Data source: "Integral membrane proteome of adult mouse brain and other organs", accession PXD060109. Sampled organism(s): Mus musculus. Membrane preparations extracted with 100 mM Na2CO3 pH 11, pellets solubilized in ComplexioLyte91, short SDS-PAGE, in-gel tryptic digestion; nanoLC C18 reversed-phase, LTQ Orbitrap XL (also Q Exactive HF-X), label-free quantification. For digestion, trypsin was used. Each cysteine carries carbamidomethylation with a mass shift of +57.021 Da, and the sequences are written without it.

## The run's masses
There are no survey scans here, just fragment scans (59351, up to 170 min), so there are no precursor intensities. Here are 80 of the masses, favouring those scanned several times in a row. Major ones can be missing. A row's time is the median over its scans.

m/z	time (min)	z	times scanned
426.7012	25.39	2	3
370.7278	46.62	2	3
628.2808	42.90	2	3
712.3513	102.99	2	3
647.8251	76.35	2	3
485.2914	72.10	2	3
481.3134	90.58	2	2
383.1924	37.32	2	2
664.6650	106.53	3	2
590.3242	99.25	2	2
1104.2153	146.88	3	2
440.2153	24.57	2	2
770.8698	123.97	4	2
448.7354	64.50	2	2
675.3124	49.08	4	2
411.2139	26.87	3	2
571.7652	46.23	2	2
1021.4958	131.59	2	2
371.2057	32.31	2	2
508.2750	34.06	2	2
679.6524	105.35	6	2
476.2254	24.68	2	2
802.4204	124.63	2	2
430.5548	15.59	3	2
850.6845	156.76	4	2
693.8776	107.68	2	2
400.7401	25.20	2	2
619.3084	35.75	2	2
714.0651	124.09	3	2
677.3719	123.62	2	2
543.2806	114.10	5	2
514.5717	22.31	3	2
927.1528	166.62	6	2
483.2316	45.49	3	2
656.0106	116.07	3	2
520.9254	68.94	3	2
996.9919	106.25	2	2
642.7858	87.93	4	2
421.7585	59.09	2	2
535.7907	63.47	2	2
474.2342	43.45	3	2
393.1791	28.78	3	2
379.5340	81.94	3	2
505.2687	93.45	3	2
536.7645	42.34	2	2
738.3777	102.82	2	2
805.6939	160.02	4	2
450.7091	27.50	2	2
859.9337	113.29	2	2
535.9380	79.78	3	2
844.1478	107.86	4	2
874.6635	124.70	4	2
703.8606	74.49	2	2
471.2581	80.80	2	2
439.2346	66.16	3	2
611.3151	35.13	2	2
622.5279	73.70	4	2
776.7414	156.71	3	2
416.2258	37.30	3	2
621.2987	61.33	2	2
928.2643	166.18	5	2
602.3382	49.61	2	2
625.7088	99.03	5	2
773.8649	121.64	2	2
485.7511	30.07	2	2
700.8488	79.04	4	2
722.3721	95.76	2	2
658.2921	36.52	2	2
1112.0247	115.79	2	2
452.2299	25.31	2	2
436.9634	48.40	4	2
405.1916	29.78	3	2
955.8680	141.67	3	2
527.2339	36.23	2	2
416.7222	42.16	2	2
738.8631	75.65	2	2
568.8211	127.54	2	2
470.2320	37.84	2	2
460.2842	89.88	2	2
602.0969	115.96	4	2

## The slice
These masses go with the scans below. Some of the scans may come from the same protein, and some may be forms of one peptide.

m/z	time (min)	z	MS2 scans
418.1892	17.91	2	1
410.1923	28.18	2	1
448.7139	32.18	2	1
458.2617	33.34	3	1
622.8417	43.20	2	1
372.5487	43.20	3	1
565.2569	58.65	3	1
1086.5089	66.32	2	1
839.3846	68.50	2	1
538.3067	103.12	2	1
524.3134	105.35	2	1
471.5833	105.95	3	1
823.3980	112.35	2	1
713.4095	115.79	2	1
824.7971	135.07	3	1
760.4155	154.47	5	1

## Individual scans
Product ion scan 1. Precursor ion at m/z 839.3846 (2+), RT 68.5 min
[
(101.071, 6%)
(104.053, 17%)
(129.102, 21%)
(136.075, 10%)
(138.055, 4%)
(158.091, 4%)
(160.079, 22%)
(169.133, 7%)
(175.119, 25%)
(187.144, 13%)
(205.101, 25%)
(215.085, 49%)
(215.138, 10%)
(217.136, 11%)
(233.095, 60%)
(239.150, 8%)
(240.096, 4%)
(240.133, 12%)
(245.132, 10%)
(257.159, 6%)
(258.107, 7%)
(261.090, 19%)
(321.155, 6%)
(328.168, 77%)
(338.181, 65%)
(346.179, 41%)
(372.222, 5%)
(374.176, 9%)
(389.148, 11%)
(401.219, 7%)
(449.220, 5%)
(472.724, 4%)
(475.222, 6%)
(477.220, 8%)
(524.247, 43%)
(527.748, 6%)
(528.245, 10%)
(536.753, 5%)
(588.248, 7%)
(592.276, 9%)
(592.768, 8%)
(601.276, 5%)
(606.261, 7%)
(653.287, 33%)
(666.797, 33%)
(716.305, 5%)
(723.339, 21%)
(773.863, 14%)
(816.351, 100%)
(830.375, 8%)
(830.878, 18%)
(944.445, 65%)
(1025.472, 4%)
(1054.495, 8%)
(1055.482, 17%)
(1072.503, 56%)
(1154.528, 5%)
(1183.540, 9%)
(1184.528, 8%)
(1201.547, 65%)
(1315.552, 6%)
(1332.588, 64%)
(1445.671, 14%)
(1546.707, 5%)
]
Peaks accounted for: y1 +R at 175.12, y2 +Y at 338.18, y4 +GE at 524.25, y5 +E at 653.29, y6 +Y at 816.35, y7 +K at 944.45, y7^2 at 472.72, y8 +Q at 1072.50, y8^2 at 536.75, y9 +E at 1201.55, y9^2 at 601.28, y10 +M at 1332.59, y10^2 at 666.80, y11 +I at 1445.67, y11^2 at 723.34, y12 +T at 1546.71, y12^2 at 773.86, b2 +MT at 233.10, b3 +I at 346.18, b4 +M at 477.22, b5 +E at 606.26, b8 +QKY at 1025.47, b9 +E at 1154.53, y1-NH3 at 158.09, y2-NH3 at 321.16, y8-H2O at 1054.50, y8-NH3 at 1055.48, y8-H2O^2 at 527.75, y8-NH3^2 at 528.25, y9-H2O at 1183.54, y9-NH3 at 1184.53, y9-H2O^2 at 592.28, y9-NH3^2 at 592.77, y10-NH3 at 1315.55, b2-H2O at 215.09, b3-H2O at 328.17, b5-H2O at 588.25, b6-H2O at 716.31, a2 at 205.10, p-H2O^2 at 830.38, p-NH3^2 at 830.88, TI-CO internal at 187.14, TI internal at 215.14, IM-CO internal at 217.14, EQ-H2O internal at 240.10, IM internal at 245.13, QK internal at 257.16, EQ internal at 258.11, ME internal at 261.09, IME internal at 374.18, MEQ internal at 389.15, TIME internal at 475.22, Q immonium at 101.07, M immonium at 104.05, Y immonium at 136.08
Possible sequences:
1. MTIMEQKYEGEYR	99%

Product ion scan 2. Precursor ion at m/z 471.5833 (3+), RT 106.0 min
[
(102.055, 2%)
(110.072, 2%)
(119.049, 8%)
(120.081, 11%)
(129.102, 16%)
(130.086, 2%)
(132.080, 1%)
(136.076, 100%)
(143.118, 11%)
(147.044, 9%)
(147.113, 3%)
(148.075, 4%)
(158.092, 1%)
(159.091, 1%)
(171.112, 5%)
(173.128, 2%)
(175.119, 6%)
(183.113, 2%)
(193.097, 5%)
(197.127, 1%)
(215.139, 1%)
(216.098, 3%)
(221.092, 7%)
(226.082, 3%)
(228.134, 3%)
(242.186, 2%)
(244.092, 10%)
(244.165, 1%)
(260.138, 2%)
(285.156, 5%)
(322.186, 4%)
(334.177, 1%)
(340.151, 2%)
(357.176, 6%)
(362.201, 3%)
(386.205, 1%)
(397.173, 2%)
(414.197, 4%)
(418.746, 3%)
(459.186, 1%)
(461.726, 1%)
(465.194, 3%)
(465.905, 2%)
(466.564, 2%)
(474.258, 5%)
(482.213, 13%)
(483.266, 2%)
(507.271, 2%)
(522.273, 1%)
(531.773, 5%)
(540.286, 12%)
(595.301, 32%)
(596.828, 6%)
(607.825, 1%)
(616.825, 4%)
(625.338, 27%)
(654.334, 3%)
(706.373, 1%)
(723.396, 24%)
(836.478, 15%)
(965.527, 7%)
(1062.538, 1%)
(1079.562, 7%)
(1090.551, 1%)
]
Peaks accounted for: y1 +R at 175.12, y2 +F at 322.19, y3 +C at 482.21, y4 +L at 595.30, y5 +K at 723.40, y5^2 at 362.20, y6 +L at 836.48, y6^2 at 418.75, y7 +E at 965.53, y7^2 at 483.27, y8 +N at 1079.56, y8^2 at 540.29, y9^2 +L at 596.83, y10^2 +G at 625.34, b2 +YG at 221.09, b3 +L at 334.18, y1-NH3 at 158.09, y3-NH3 at 465.19, y5-NH3 at 706.37, y7-H2O^2 at 474.26, y8-NH3 at 1062.54, y8-NH3^2 at 531.77, y10-NH3^2 at 616.83, a2 at 193.10, p-NH3^3 at 465.91, GL-CO internal at 143.12, GL internal at 171.11, NE-CO internal at 216.10, NE-H2O internal at 226.08, LN internal at 228.13, LK internal at 242.19, NE internal at 244.09, GLN internal at 285.16, LNE internal at 357.18, GLNE internal at 414.20, E immonium at 102.06, F immonium at 120.08, Y immonium at 136.08
Possible sequences:
1. YGLNELKLCFR	99%

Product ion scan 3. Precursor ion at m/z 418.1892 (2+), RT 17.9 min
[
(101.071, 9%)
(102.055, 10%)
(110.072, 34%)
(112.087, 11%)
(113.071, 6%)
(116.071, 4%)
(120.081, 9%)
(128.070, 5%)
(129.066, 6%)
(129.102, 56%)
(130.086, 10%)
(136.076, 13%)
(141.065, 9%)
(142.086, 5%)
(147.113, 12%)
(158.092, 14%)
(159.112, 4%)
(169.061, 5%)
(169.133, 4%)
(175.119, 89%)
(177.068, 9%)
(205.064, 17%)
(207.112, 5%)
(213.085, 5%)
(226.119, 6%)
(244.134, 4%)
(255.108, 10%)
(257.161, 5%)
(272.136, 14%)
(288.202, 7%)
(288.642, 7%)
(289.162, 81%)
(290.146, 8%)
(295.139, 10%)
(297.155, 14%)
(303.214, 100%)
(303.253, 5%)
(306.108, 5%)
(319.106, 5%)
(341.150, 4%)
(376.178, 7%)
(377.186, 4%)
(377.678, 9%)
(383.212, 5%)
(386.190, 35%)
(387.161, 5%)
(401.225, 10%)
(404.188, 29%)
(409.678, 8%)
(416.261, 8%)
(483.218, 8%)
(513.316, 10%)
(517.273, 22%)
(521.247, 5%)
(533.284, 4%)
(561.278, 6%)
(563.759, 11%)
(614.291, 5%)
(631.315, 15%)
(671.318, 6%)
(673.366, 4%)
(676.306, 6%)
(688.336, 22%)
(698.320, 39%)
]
Peaks accounted for: y1 +R at 175.12, y2 +N at 289.16, y3 +D at 404.19, y4 +L at 517.27, y5 +N at 631.32, y6 +G at 688.34, b2 +M(+15.99)G at 205.06, b3 +N at 319.11, y1-NH3 at 158.09, y2-NH3 at 272.14, y3-NH3 at 387.16, y5-NH3 at 614.29, b2-CH4SO at 141.07, b3-CH4SO at 255.11, b5-CH4SO at 483.22, a2 at 177.07, p-CH4SO^2 at 386.19, p-NH3^2 at 409.68, R-NH3 immonium at 112.09
Possible sequences:
1. M(+15.99)GNLDNR	99%

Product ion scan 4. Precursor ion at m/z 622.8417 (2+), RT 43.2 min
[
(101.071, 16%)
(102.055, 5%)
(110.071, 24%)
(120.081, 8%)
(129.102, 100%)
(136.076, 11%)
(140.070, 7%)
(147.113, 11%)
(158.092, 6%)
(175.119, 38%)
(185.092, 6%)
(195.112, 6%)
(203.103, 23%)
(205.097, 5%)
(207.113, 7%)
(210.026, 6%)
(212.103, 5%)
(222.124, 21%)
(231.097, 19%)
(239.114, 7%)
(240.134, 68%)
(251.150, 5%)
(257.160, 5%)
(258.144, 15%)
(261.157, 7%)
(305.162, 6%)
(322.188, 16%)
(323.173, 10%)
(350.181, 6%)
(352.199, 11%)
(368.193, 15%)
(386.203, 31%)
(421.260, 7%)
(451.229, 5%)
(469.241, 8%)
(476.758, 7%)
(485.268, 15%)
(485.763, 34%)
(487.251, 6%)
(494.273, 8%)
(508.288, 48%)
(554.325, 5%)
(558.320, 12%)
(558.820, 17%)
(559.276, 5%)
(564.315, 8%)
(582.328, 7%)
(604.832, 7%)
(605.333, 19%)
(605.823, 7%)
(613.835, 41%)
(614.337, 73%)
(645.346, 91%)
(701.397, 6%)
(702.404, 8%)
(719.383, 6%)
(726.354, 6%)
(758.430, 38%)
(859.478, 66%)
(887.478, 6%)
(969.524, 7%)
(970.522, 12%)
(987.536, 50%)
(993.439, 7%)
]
Peaks accounted for: y1 +R at 175.12, y2 +F at 322.19, y3 +V at 421.26, y4 +S at 508.29, y5 +H at 645.35, y5^2 at 323.17, y6 +I at 758.43, y7 +T at 859.48, y8 +Q at 987.54, y8^2 at 494.27, y9^2 +K at 558.32, b2 +EK at 258.14, b3 +Q at 386.20, b4 +T at 487.25, y1-NH3 at 158.09, y2-NH3 at 305.16, y8-H2O at 969.52, y8-H2O^2 at 485.27, y8-NH3^2 at 485.76, b2-H2O at 240.13, b3-H2O at 368.19, b4-H2O at 469.24, b5-H2O at 582.33, b6-H2O at 719.38, a1 at 102.06, p-H2O^2 at 613.84, IH internal at 251.15, KQ internal at 257.16, TIH internal at 352.20, Q immonium at 101.07, H immonium at 110.07, F immonium at 120.08
Possible sequences:
1. EKQTIHSVFR	99%

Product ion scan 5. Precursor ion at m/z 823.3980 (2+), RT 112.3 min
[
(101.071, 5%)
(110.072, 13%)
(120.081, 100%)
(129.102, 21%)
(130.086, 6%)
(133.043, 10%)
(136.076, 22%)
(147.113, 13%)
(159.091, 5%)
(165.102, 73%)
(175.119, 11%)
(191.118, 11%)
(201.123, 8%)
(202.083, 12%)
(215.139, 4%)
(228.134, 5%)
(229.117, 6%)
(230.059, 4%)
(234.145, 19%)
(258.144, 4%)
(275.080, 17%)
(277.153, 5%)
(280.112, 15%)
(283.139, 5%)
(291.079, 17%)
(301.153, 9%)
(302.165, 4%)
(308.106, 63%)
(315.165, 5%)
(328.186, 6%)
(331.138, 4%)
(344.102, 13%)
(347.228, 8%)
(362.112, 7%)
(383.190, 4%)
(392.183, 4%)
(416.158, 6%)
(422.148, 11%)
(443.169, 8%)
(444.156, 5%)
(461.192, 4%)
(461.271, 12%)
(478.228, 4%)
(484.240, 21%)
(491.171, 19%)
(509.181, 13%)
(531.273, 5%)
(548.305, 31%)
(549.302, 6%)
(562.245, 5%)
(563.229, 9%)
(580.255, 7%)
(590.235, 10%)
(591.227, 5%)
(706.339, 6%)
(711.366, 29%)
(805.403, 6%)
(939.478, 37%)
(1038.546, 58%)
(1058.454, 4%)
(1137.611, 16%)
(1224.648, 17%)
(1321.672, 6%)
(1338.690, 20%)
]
Peaks accounted for: y1 +K at 147.11, y2 +S at 234.15, y3 +L at 347.23, y4 +N at 461.27, y5 +S at 548.31, y6 +Y at 711.37, y8 +DL at 939.48, y9 +V at 1038.55, y10 +V at 1137.61, y11 +S at 1224.65, y12 +N at 1338.69, b2 +FC at 308.11, b3 +N at 422.15, b4 +S at 509.18, y1-H2O at 129.10, y1-NH3 at 130.09, y5-NH3 at 531.27, y12-NH3 at 1321.67, b4-H2O at 491.17, b5-H2O at 590.24, b5-NH3 at 591.23, a2 at 280.11, LS internal at 201.12, NS internal at 202.08, NL internal at 228.13, DL internal at 229.12, CN internal at 275.08, LY internal at 277.15, NSV-H2O internal at 283.14, NSV internal at 301.15, SNL internal at 315.17, VDL internal at 328.19, CNS-H2O internal at 344.10, CNS internal at 362.11, DLY internal at 392.18, LYSN internal at 478.23, F immonium at 120.08, C(cam) immonium at 133.04, Y immonium at 136.08
Possible sequences:
1. FCNSVVDLYSNLSK	99%

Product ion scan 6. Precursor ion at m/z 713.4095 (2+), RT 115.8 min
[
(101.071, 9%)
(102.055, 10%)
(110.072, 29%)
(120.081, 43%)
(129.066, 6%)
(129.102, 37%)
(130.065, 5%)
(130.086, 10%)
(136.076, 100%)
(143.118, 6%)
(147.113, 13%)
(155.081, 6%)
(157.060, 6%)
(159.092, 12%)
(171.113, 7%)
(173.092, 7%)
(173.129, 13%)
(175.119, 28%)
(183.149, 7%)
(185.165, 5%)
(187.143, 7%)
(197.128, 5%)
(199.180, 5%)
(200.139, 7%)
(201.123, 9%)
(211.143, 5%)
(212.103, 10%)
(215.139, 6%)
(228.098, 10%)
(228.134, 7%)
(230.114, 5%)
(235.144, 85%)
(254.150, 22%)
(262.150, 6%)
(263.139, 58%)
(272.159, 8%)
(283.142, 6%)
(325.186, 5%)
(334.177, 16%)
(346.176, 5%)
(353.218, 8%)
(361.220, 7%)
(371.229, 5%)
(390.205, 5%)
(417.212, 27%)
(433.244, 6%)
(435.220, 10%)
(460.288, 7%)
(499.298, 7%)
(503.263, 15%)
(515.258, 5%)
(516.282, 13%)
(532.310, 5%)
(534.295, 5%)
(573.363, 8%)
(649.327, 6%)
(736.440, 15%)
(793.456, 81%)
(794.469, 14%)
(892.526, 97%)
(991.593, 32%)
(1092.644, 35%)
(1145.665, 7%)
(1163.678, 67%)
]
Peaks accounted for: y1 +R at 175.12, y2 +S at 262.15, y3 +V at 361.22, y4 +V at 460.29, y6 +YL at 736.44, y7 +G at 793.46, y8 +V at 892.53, y9 +V at 991.59, y10 +T at 1092.64, y11 +A at 1163.68, b2 +YV at 263.14, b3 +A at 334.18, b4 +T at 435.22, b5 +V at 534.30, y11-H2O at 1145.67, b4-H2O at 417.21, b5-H2O at 516.28, a2 at 235.14, VA-CO internal at 143.12, AT-H2O internal at 155.08, VA internal at 171.11, AT internal at 173.09, TV-CO internal at 173.13, TV internal at 201.12, VAT-H2O internal at 254.15, VAT internal at 272.16, VATV internal at 371.23, VGYL internal at 433.24, Y immonium at 136.08
Possible sequences:
1. YVATVVGYLVVSR	99%

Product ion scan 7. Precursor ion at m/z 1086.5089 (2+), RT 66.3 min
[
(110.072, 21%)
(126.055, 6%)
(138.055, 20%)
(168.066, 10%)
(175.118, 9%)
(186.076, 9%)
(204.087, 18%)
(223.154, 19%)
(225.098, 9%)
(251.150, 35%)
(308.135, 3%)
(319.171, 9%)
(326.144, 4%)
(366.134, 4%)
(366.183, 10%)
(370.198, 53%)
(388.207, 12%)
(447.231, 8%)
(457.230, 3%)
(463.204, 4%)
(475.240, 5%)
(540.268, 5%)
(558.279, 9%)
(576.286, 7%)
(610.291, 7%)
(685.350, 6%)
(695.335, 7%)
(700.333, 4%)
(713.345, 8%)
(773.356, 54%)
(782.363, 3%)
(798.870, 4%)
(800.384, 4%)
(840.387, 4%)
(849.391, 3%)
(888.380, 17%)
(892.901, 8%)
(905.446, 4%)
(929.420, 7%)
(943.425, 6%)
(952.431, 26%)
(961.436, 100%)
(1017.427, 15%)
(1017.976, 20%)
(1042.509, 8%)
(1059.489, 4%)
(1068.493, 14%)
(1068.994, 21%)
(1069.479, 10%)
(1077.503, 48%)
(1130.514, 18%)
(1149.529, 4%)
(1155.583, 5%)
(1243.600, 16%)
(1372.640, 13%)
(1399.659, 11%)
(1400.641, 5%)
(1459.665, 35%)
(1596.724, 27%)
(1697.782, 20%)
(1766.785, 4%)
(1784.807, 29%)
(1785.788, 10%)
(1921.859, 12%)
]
Peaks accounted for: y1 +R at 175.12, y3 +SG at 319.17, y4 +Q at 447.23, y5 +Y at 610.29, y6 +Y at 773.36, y7 +D at 888.38, y8 +E at 1017.43, y9 +L at 1130.51, y10 +L at 1243.60, y11 +E at 1372.64, y12 +S at 1459.67, y13 +H at 1596.72, y13^2 at 798.87, y14 +T at 1697.78, y14^2 at 849.39, y15 +S at 1784.81, y15^2 at 892.90, y16 +H at 1921.86, y16^2 at 961.44, y17^2 +L at 1017.98, b2 +HL at 251.15, b3 +H at 388.21, b4 +S at 475.24, b5 +T at 576.29, b6 +H at 713.35, b7 +S at 800.38, b8 +E at 929.42, b9 +L at 1042.51, b10 +L at 1155.58, b12 +ED at 1399.66, b12^2 at 700.33, y14-H2O^2 at 840.39, y15-H2O at 1766.79, y16-H2O^2 at 952.43, b3-H2O at 370.20, b4-H2O at 457.23, b5-H2O at 558.28, b6-H2O at 695.34, b7-H2O at 782.36, a2 at 223.15, a6 at 685.35, p-H2O^2 at 1077.50, HS internal at 225.10, HST-H2O internal at 308.14, HST internal at 326.14, HSTH internal at 463.20, H immonium at 110.07
Possible sequences:
1. HLHSTHSELLEDYYQSGR	99%

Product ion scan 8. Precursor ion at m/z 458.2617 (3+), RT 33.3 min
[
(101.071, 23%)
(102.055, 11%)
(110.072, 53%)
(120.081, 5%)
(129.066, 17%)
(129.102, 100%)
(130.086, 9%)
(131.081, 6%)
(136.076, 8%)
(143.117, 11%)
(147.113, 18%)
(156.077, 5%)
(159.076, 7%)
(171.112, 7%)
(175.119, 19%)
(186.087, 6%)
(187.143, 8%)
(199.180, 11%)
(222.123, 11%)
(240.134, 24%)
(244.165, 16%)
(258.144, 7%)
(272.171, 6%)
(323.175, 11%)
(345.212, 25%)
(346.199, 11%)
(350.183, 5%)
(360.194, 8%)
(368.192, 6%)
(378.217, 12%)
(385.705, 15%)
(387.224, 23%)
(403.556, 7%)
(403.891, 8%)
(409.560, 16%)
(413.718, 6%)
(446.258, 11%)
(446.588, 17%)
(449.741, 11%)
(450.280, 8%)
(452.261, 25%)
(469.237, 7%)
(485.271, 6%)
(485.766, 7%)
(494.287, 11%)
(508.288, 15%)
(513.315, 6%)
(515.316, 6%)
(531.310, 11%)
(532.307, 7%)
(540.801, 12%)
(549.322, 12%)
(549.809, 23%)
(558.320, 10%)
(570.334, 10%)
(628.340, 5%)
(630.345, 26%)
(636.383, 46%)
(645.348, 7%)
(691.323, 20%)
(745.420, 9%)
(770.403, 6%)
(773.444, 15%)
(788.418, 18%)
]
Relative to scan 4, this peptide measures about 128.09 Da heavier. Shared peaks include that scan's b2. Shifted by that mass, divided by the ion's charge: scan 4's y2 to 450.28 (y3 here), y4 to 636.38 (y5 here), y5 to 773.44 (y6 here), y5^2 to 387.22 (y6^2 here), y8^2 to 558.32 (y9^2 here).
Peaks accounted for: y1 +K at 147.11, y3 +FR at 450.28, y5 +SV at 636.38, y6 +H at 773.44, y6^2 at 387.22, y8^2 +TI at 494.29, y9^2 +Q at 558.32, b2 +EK at 258.14, y1-H2O at 129.10, y1-NH3 at 130.09, y6-H2O^2 at 378.22, y9-H2O^2 at 549.32, y9-NH3^2 at 549.81, b2-H2O at 240.13, b3-H2O at 368.19, b4-H2O at 469.24, b6-H2O^2 at 360.19, a1 at 102.06, p-H2O^3 at 452.26, Q immonium at 101.07, H immonium at 110.07, F immonium at 120.08
Possible sequences:
1. EKQTIHSVFRK	99%

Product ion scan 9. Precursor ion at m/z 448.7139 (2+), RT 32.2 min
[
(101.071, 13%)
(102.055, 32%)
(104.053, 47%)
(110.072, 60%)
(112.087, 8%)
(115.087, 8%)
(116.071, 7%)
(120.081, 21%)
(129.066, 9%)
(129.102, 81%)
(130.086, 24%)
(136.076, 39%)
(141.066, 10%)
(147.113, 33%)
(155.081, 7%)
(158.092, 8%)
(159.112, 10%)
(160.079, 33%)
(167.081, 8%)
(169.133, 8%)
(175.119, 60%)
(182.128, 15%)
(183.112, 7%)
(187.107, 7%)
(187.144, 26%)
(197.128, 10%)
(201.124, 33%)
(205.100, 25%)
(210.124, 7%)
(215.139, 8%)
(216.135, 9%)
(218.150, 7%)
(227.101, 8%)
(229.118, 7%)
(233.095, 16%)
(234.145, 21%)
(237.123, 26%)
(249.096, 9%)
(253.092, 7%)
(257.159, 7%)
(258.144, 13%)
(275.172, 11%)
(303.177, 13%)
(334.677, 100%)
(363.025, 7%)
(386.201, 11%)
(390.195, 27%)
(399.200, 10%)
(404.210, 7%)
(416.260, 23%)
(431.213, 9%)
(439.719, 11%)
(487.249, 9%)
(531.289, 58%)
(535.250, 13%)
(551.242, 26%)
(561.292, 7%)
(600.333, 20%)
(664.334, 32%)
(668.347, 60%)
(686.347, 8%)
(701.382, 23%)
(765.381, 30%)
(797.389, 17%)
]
Relative to scan 1, this peptide measures about 781.34 Da lighter. Shared peaks include that scan's b2. Shifted by that mass: scan 1's y11 to 664.33 (y5 here), y12 to 765.38 (y6 here).
Peaks accounted for: y1 +K at 147.11, y2 +Q at 275.17, y3 +E at 404.21, y5 +IM(+15.99) at 664.33, y6 +T at 765.38, b2 +MT at 233.10, y1-H2O at 129.10, y1-NH3 at 130.09, y2-H2O at 257.16, y2-NH3 at 258.14, y3-H2O at 386.20, y4-CH4SO at 487.25, y5-CH4SO at 600.33, y6-CH4SO at 701.38, a2 at 205.10, Q immonium at 101.07, E immonium at 102.06, M immonium at 104.05
Possible sequences:
1. MTIM(+15.99)EQK	99%

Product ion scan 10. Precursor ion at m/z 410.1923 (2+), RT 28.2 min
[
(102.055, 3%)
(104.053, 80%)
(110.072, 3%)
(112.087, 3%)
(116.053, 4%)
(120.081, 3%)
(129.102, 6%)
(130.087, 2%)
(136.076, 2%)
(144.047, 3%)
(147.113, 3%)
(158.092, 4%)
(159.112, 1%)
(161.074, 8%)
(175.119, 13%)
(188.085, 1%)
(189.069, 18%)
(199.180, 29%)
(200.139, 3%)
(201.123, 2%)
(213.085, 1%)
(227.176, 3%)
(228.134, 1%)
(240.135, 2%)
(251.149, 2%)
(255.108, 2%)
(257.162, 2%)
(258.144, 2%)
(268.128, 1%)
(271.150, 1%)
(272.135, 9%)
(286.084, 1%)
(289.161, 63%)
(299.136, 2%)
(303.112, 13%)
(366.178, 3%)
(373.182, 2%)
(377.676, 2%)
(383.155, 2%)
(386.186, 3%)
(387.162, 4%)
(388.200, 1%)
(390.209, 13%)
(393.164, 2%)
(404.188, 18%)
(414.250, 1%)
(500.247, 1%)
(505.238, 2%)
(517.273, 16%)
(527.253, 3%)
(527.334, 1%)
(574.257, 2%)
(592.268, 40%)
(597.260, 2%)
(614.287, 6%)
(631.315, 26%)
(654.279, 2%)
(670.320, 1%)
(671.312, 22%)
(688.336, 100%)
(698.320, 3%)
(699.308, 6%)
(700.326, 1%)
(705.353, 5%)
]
Relative to scan 3, the neutral mass is about 15.99 Da lighter. The peaks in common include scan 3's y1, y2, y3, y4, y5 and y6. Shifted by that mass: scan 3's b2 to 189.07, b3 to 303.11.
Peaks accounted for: y1 +R at 175.12, y2 +N at 289.16, y3 +D at 404.19, y4 +L at 517.27, y5 +N at 631.32, y6 +G at 688.34, b2 +MG at 189.07, b3 +N at 303.11, y1-NH3 at 158.09, y2-H2O at 271.15, y2-NH3 at 272.14, y3-NH3 at 387.16, y4-NH3 at 500.25, y5-NH3 at 614.29, y6-H2O at 670.32, y6-NH3 at 671.31, b3-NH3 at 286.08, a2 at 161.07, NL-CO internal at 200.14, NL internal at 228.13, M immonium at 104.05, R-NH3 immonium at 112.09
Possible sequences:
1. MGNLDNR	99%

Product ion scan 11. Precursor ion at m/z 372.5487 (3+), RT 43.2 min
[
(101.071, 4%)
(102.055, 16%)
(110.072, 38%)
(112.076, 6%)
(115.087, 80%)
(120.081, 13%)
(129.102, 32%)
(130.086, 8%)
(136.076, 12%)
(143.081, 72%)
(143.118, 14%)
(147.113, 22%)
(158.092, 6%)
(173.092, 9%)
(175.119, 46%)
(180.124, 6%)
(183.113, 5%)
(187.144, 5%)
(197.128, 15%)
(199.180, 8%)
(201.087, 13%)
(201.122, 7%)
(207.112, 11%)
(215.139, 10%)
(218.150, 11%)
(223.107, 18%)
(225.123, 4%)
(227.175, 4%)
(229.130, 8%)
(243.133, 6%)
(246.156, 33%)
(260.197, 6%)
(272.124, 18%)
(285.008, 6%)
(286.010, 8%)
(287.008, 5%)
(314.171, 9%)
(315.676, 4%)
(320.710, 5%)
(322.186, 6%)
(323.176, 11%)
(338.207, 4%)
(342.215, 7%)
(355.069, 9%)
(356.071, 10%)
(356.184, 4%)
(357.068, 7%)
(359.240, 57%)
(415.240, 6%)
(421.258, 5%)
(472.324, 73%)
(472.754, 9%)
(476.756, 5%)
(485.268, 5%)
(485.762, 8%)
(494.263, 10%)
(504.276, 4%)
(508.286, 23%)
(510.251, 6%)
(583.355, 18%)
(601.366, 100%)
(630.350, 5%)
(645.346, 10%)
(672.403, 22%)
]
Against scan 4, the neutral mass is about 129.04 Da lighter. The peaks in common include that scan's y1, y2, y3, y4, y5, y5^2 and y8^2.
Peaks accounted for: y1 +R at 175.12, y2 +F at 322.19, y3 +V at 421.26, y4 +S at 508.29, y5 +H at 645.35, y5^2 at 323.18, y8^2 +QTI at 494.26, y1-NH3 at 158.09, y5-H2O^2 at 314.17, y8-H2O^2 at 485.27, y8-NH3^2 at 485.76, b2-H2O^2 at 120.08, Q immonium at 101.07, H immonium at 110.07
Possible sequences:
1. KQTIHSVFR	99%

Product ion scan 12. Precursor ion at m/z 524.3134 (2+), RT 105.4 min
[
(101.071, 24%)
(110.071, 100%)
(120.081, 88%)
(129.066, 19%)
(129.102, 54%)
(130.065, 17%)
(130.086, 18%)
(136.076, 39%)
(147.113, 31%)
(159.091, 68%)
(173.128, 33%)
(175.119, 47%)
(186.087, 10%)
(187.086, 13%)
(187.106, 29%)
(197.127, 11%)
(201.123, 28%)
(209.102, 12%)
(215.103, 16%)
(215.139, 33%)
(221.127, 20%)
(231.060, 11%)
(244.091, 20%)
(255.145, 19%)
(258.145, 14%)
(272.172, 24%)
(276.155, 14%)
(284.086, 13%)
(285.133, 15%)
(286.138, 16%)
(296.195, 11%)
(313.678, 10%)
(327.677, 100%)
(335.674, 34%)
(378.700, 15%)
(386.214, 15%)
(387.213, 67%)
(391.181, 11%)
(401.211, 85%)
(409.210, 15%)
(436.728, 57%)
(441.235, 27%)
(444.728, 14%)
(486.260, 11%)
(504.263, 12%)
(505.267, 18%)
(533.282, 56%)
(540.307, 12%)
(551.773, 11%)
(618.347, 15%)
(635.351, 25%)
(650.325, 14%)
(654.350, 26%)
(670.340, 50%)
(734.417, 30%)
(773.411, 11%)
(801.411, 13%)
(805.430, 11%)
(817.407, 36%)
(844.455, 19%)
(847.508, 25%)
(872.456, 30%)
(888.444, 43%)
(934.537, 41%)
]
Peaks accounted for: y1 +K at 147.11, y5 at 635.35, y6 +V at 734.42, y7 +L at 847.51, y8 +S at 934.54, b2 +IS at 201.12, y1-H2O at 129.10, y1-NH3 at 130.09, b3-H2O at 296.20, a2 at 173.13, F immonium at 120.08
Possible sequences:
1. ISLVNNFLK	90%

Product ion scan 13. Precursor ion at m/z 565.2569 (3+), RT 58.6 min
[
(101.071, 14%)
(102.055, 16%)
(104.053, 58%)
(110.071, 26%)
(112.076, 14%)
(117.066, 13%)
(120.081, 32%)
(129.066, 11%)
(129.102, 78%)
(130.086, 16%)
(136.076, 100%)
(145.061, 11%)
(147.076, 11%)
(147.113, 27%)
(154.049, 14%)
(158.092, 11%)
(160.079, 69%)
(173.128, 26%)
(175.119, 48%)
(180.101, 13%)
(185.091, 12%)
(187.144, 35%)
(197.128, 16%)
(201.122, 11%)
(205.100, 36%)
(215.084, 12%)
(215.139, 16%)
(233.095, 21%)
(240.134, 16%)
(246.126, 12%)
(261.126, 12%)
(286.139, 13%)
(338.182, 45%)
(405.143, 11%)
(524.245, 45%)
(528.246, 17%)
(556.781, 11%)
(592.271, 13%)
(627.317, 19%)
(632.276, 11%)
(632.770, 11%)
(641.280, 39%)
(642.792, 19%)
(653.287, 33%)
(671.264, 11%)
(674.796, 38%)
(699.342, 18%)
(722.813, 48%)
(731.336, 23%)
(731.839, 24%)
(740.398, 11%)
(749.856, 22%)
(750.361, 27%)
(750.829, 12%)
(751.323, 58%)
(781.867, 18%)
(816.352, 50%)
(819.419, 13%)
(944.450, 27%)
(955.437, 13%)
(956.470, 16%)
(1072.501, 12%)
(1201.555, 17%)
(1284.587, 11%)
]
Relative to scan 1, the neutral mass is about 15.99 Da heavier. The peaks in common include scan 1's y1, y2, y4, y5, y6, y7, y8 and y9. Moved by the same mass, divided by the ion's charge: scan 1's y10^2 to 674.80, y11^2 to 731.34, y12^2 to 781.87.
Peaks accounted for: y1 +R at 175.12, y2 +Y at 338.18, y4 +GE at 524.25, y5 +E at 653.29, y6 +Y at 816.35, y7 +K at 944.45, y8 +Q at 1072.50, y9 +E at 1201.56, y10^2 +M(+15.99) at 674.80, y11^2 +I at 731.34, y12^2 +T at 781.87, b2 +MT at 233.10, y1-NH3 at 158.09, y8-NH3^2 at 528.25, y9-H2O^2 at 592.27, y10-CH4SO at 1284.59, y10-CH4SO^2 at 642.79, y11-CH4SO^2 at 699.34, b2-H2O at 215.08, b12-H2O^2 at 751.32, a2 at 205.10, TI-CO internal at 187.14, TI-H2O internal at 197.13, TI internal at 215.14, IM(+15.99) internal at 261.13, M(+15.99)EQ internal at 405.14, Q immonium at 101.07, E immonium at 102.06, M immonium at 104.05, Y immonium at 136.08, y11^2 iso1 at 731.84
Possible sequences:
1. MTIM(+15.99)EQKYEGEYR	99%

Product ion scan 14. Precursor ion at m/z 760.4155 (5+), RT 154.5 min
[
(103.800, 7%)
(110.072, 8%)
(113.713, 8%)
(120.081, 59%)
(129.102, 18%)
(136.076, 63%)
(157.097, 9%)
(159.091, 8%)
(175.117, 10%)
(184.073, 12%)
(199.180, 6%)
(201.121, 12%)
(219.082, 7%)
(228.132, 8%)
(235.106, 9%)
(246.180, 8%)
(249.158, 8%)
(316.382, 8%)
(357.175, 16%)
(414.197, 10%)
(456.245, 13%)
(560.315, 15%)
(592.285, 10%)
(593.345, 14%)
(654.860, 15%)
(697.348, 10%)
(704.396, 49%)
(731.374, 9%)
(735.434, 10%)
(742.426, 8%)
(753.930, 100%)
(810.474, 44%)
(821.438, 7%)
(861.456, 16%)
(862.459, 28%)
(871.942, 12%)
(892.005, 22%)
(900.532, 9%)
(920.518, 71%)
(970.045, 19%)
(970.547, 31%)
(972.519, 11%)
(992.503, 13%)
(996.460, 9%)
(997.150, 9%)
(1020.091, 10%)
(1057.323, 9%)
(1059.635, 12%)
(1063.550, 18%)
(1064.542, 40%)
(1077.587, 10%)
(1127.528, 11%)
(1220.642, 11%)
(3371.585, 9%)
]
Peaks accounted for: y1 +R at 175.12, y5 at 593.35, y11^2 at 654.86, y12^2 +V at 704.40, y13^2 +V at 753.93, y14^2 +L at 810.47, y15^2 +Y at 892.01, y16^2 +G at 920.52, y17^2 +V at 970.05, b2 +FS at 235.11, b10 at 1127.53, b9-H2O at 996.46, b10-CH4SO at 1063.55, b16-H2O^2 at 871.94, VG-CO internal at 129.10, VG internal at 157.10, SI internal at 201.12, H immonium at 110.07, F immonium at 120.08, Y immonium at 136.08, y17^2 iso1 at 970.55
Possible sequences:
1. FSM(+15.99)GFIDSIIAKYVATVVGYLVVSRPFLDLAHPR	90%

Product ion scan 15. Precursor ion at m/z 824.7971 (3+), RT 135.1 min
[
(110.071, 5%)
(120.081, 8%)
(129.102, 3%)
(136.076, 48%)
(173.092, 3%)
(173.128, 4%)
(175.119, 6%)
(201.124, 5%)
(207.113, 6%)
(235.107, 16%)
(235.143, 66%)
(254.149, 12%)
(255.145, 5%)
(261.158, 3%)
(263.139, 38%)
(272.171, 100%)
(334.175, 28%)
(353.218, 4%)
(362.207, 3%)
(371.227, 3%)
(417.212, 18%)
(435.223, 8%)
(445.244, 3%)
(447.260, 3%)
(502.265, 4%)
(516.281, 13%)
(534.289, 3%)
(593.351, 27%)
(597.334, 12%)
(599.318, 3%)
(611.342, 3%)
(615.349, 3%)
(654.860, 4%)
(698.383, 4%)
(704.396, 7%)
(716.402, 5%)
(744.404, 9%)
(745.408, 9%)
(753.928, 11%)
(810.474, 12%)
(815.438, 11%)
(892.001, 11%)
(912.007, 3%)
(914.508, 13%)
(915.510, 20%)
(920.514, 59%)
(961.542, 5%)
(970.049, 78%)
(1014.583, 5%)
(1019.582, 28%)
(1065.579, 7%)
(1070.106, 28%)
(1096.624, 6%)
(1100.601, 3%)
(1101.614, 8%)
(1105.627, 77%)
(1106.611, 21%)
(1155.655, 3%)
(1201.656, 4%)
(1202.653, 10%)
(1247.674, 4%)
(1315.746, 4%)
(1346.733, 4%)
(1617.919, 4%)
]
Relative to scan 6, the neutral mass is about 1046.57 Da heavier. The peaks in common include scan 6's b2, b3, b4, b5 and y1.
Peaks accounted for: y1 +R at 175.12, y2 +P at 272.17, y5 +LAH at 593.35, y10^2 at 611.34, y11^2 +S at 654.86, y13^2 +VV at 753.93, y14^2 +L at 810.47, y15^2 +Y at 892.00, y16^2 +G at 920.51, y17^2 +V at 970.05, y18^2 +V at 1019.58, y19^2 +T at 1070.11, y20^2 +A at 1105.63, b2 +YV at 263.14, b3 +A at 334.18, b4 +T at 435.22, b5 +V at 534.29, b13^2 at 704.40, y2-NH3 at 255.15, y13-NH3^2 at 745.41, y16-NH3^2 at 912.01, y17-NH3^2 at 961.54, y20-H2O^2 at 1096.62, b4-H2O at 417.21, b5-H2O at 516.28, b6-H2O at 615.35, a2 at 235.14, AT internal at 173.09, TV-CO internal at 173.13, TV internal at 201.12, FL internal at 261.16, VATV internal at 371.23, H immonium at 110.07, F immonium at 120.08, Y immonium at 136.08
Possible sequences:
1. YVATVVGYLVVSRPFLDLAHPR	99%

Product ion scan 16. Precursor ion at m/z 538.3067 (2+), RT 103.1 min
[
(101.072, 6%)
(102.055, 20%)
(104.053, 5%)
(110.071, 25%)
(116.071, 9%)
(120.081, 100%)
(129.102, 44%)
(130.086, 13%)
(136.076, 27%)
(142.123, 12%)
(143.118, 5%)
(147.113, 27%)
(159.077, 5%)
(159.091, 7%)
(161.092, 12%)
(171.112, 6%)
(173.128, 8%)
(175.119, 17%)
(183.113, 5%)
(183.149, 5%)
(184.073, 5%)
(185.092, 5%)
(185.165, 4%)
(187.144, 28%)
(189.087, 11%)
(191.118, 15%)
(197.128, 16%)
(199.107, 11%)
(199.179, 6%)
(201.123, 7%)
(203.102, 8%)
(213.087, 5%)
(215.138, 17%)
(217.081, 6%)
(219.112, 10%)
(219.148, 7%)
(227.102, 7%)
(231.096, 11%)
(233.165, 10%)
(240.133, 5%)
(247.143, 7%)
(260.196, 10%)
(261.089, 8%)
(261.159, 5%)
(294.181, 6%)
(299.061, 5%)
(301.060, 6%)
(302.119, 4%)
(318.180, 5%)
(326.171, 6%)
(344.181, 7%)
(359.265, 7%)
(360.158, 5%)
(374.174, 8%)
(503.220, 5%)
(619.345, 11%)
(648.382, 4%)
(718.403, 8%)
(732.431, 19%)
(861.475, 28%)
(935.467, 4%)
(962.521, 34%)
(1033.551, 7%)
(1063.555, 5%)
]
Peaks accounted for: y1 +K at 147.11, y2 +L at 260.20, y3 +V at 359.27, y5 +MQ(+0.98) at 619.35, y6 +L at 732.43, y7 +E at 861.48, y8 +T at 962.52, b2 +IT at 215.14, b3 +E at 344.18, y1-H2O at 129.10, y1-NH3 at 130.09, b2-H2O at 197.13, b3-H2O at 326.17, a2 at 187.14, MQ(+0.98)V internal at 360.16, ELM internal at 374.17, ELMQ(+0.98) internal at 503.22, E immonium at 102.06, M immonium at 104.05
Possible sequences:
1. ITELMQ(+0.98)VLK	95%

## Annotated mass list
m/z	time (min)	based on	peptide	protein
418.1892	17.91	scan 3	M(+15.99)GNLDNR	Abcd3
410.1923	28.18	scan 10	MGNLDNR	Abcd3
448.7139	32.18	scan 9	MTIM(+15.99)EQK	Abcd3
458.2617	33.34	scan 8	EKQTIHSVFRK	Abcd3
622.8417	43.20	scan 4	EKQTIHSVFR	Abcd3
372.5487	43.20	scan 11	KQTIHSVFR	Abcd3
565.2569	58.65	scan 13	MTIM(+15.99)EQKYEGEYR	Abcd3
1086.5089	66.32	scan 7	HLHSTHSELLEDYYQSGR	Abcd3
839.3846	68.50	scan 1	MTIMEQKYEGEYR	Abcd3
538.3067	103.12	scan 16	ITELMQ(+0.98)VLK	Abcd3
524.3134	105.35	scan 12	ISLVNNFLK	Abcd3
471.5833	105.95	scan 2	YGLNELKLCFR	Abcd3
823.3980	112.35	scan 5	FCNSVVDLYSNLSK	Abcd3
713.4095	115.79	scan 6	YVATVVGYLVVSR	Abcd3
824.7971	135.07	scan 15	YVATVVGYLVVSRPFLDLAHPR	Abcd3
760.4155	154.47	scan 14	FSM(+15.99)GFIDSIIAKYVATVVGYLVVSRPFLDLAHPR	Abcd3

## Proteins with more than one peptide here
- Scans 1, 2, 3, 4, 5, 6, 7, 8, 9, 10, 11, 12, 13, 14, 15 and 16: 14 peptides of ATP-binding cassette sub-family D member 3 (Abcd3, P55096). These scans cover residues 136-155, 175-181, 196-209, 254-266, 288-298, 311-362 and 391-399 of its 659 residues.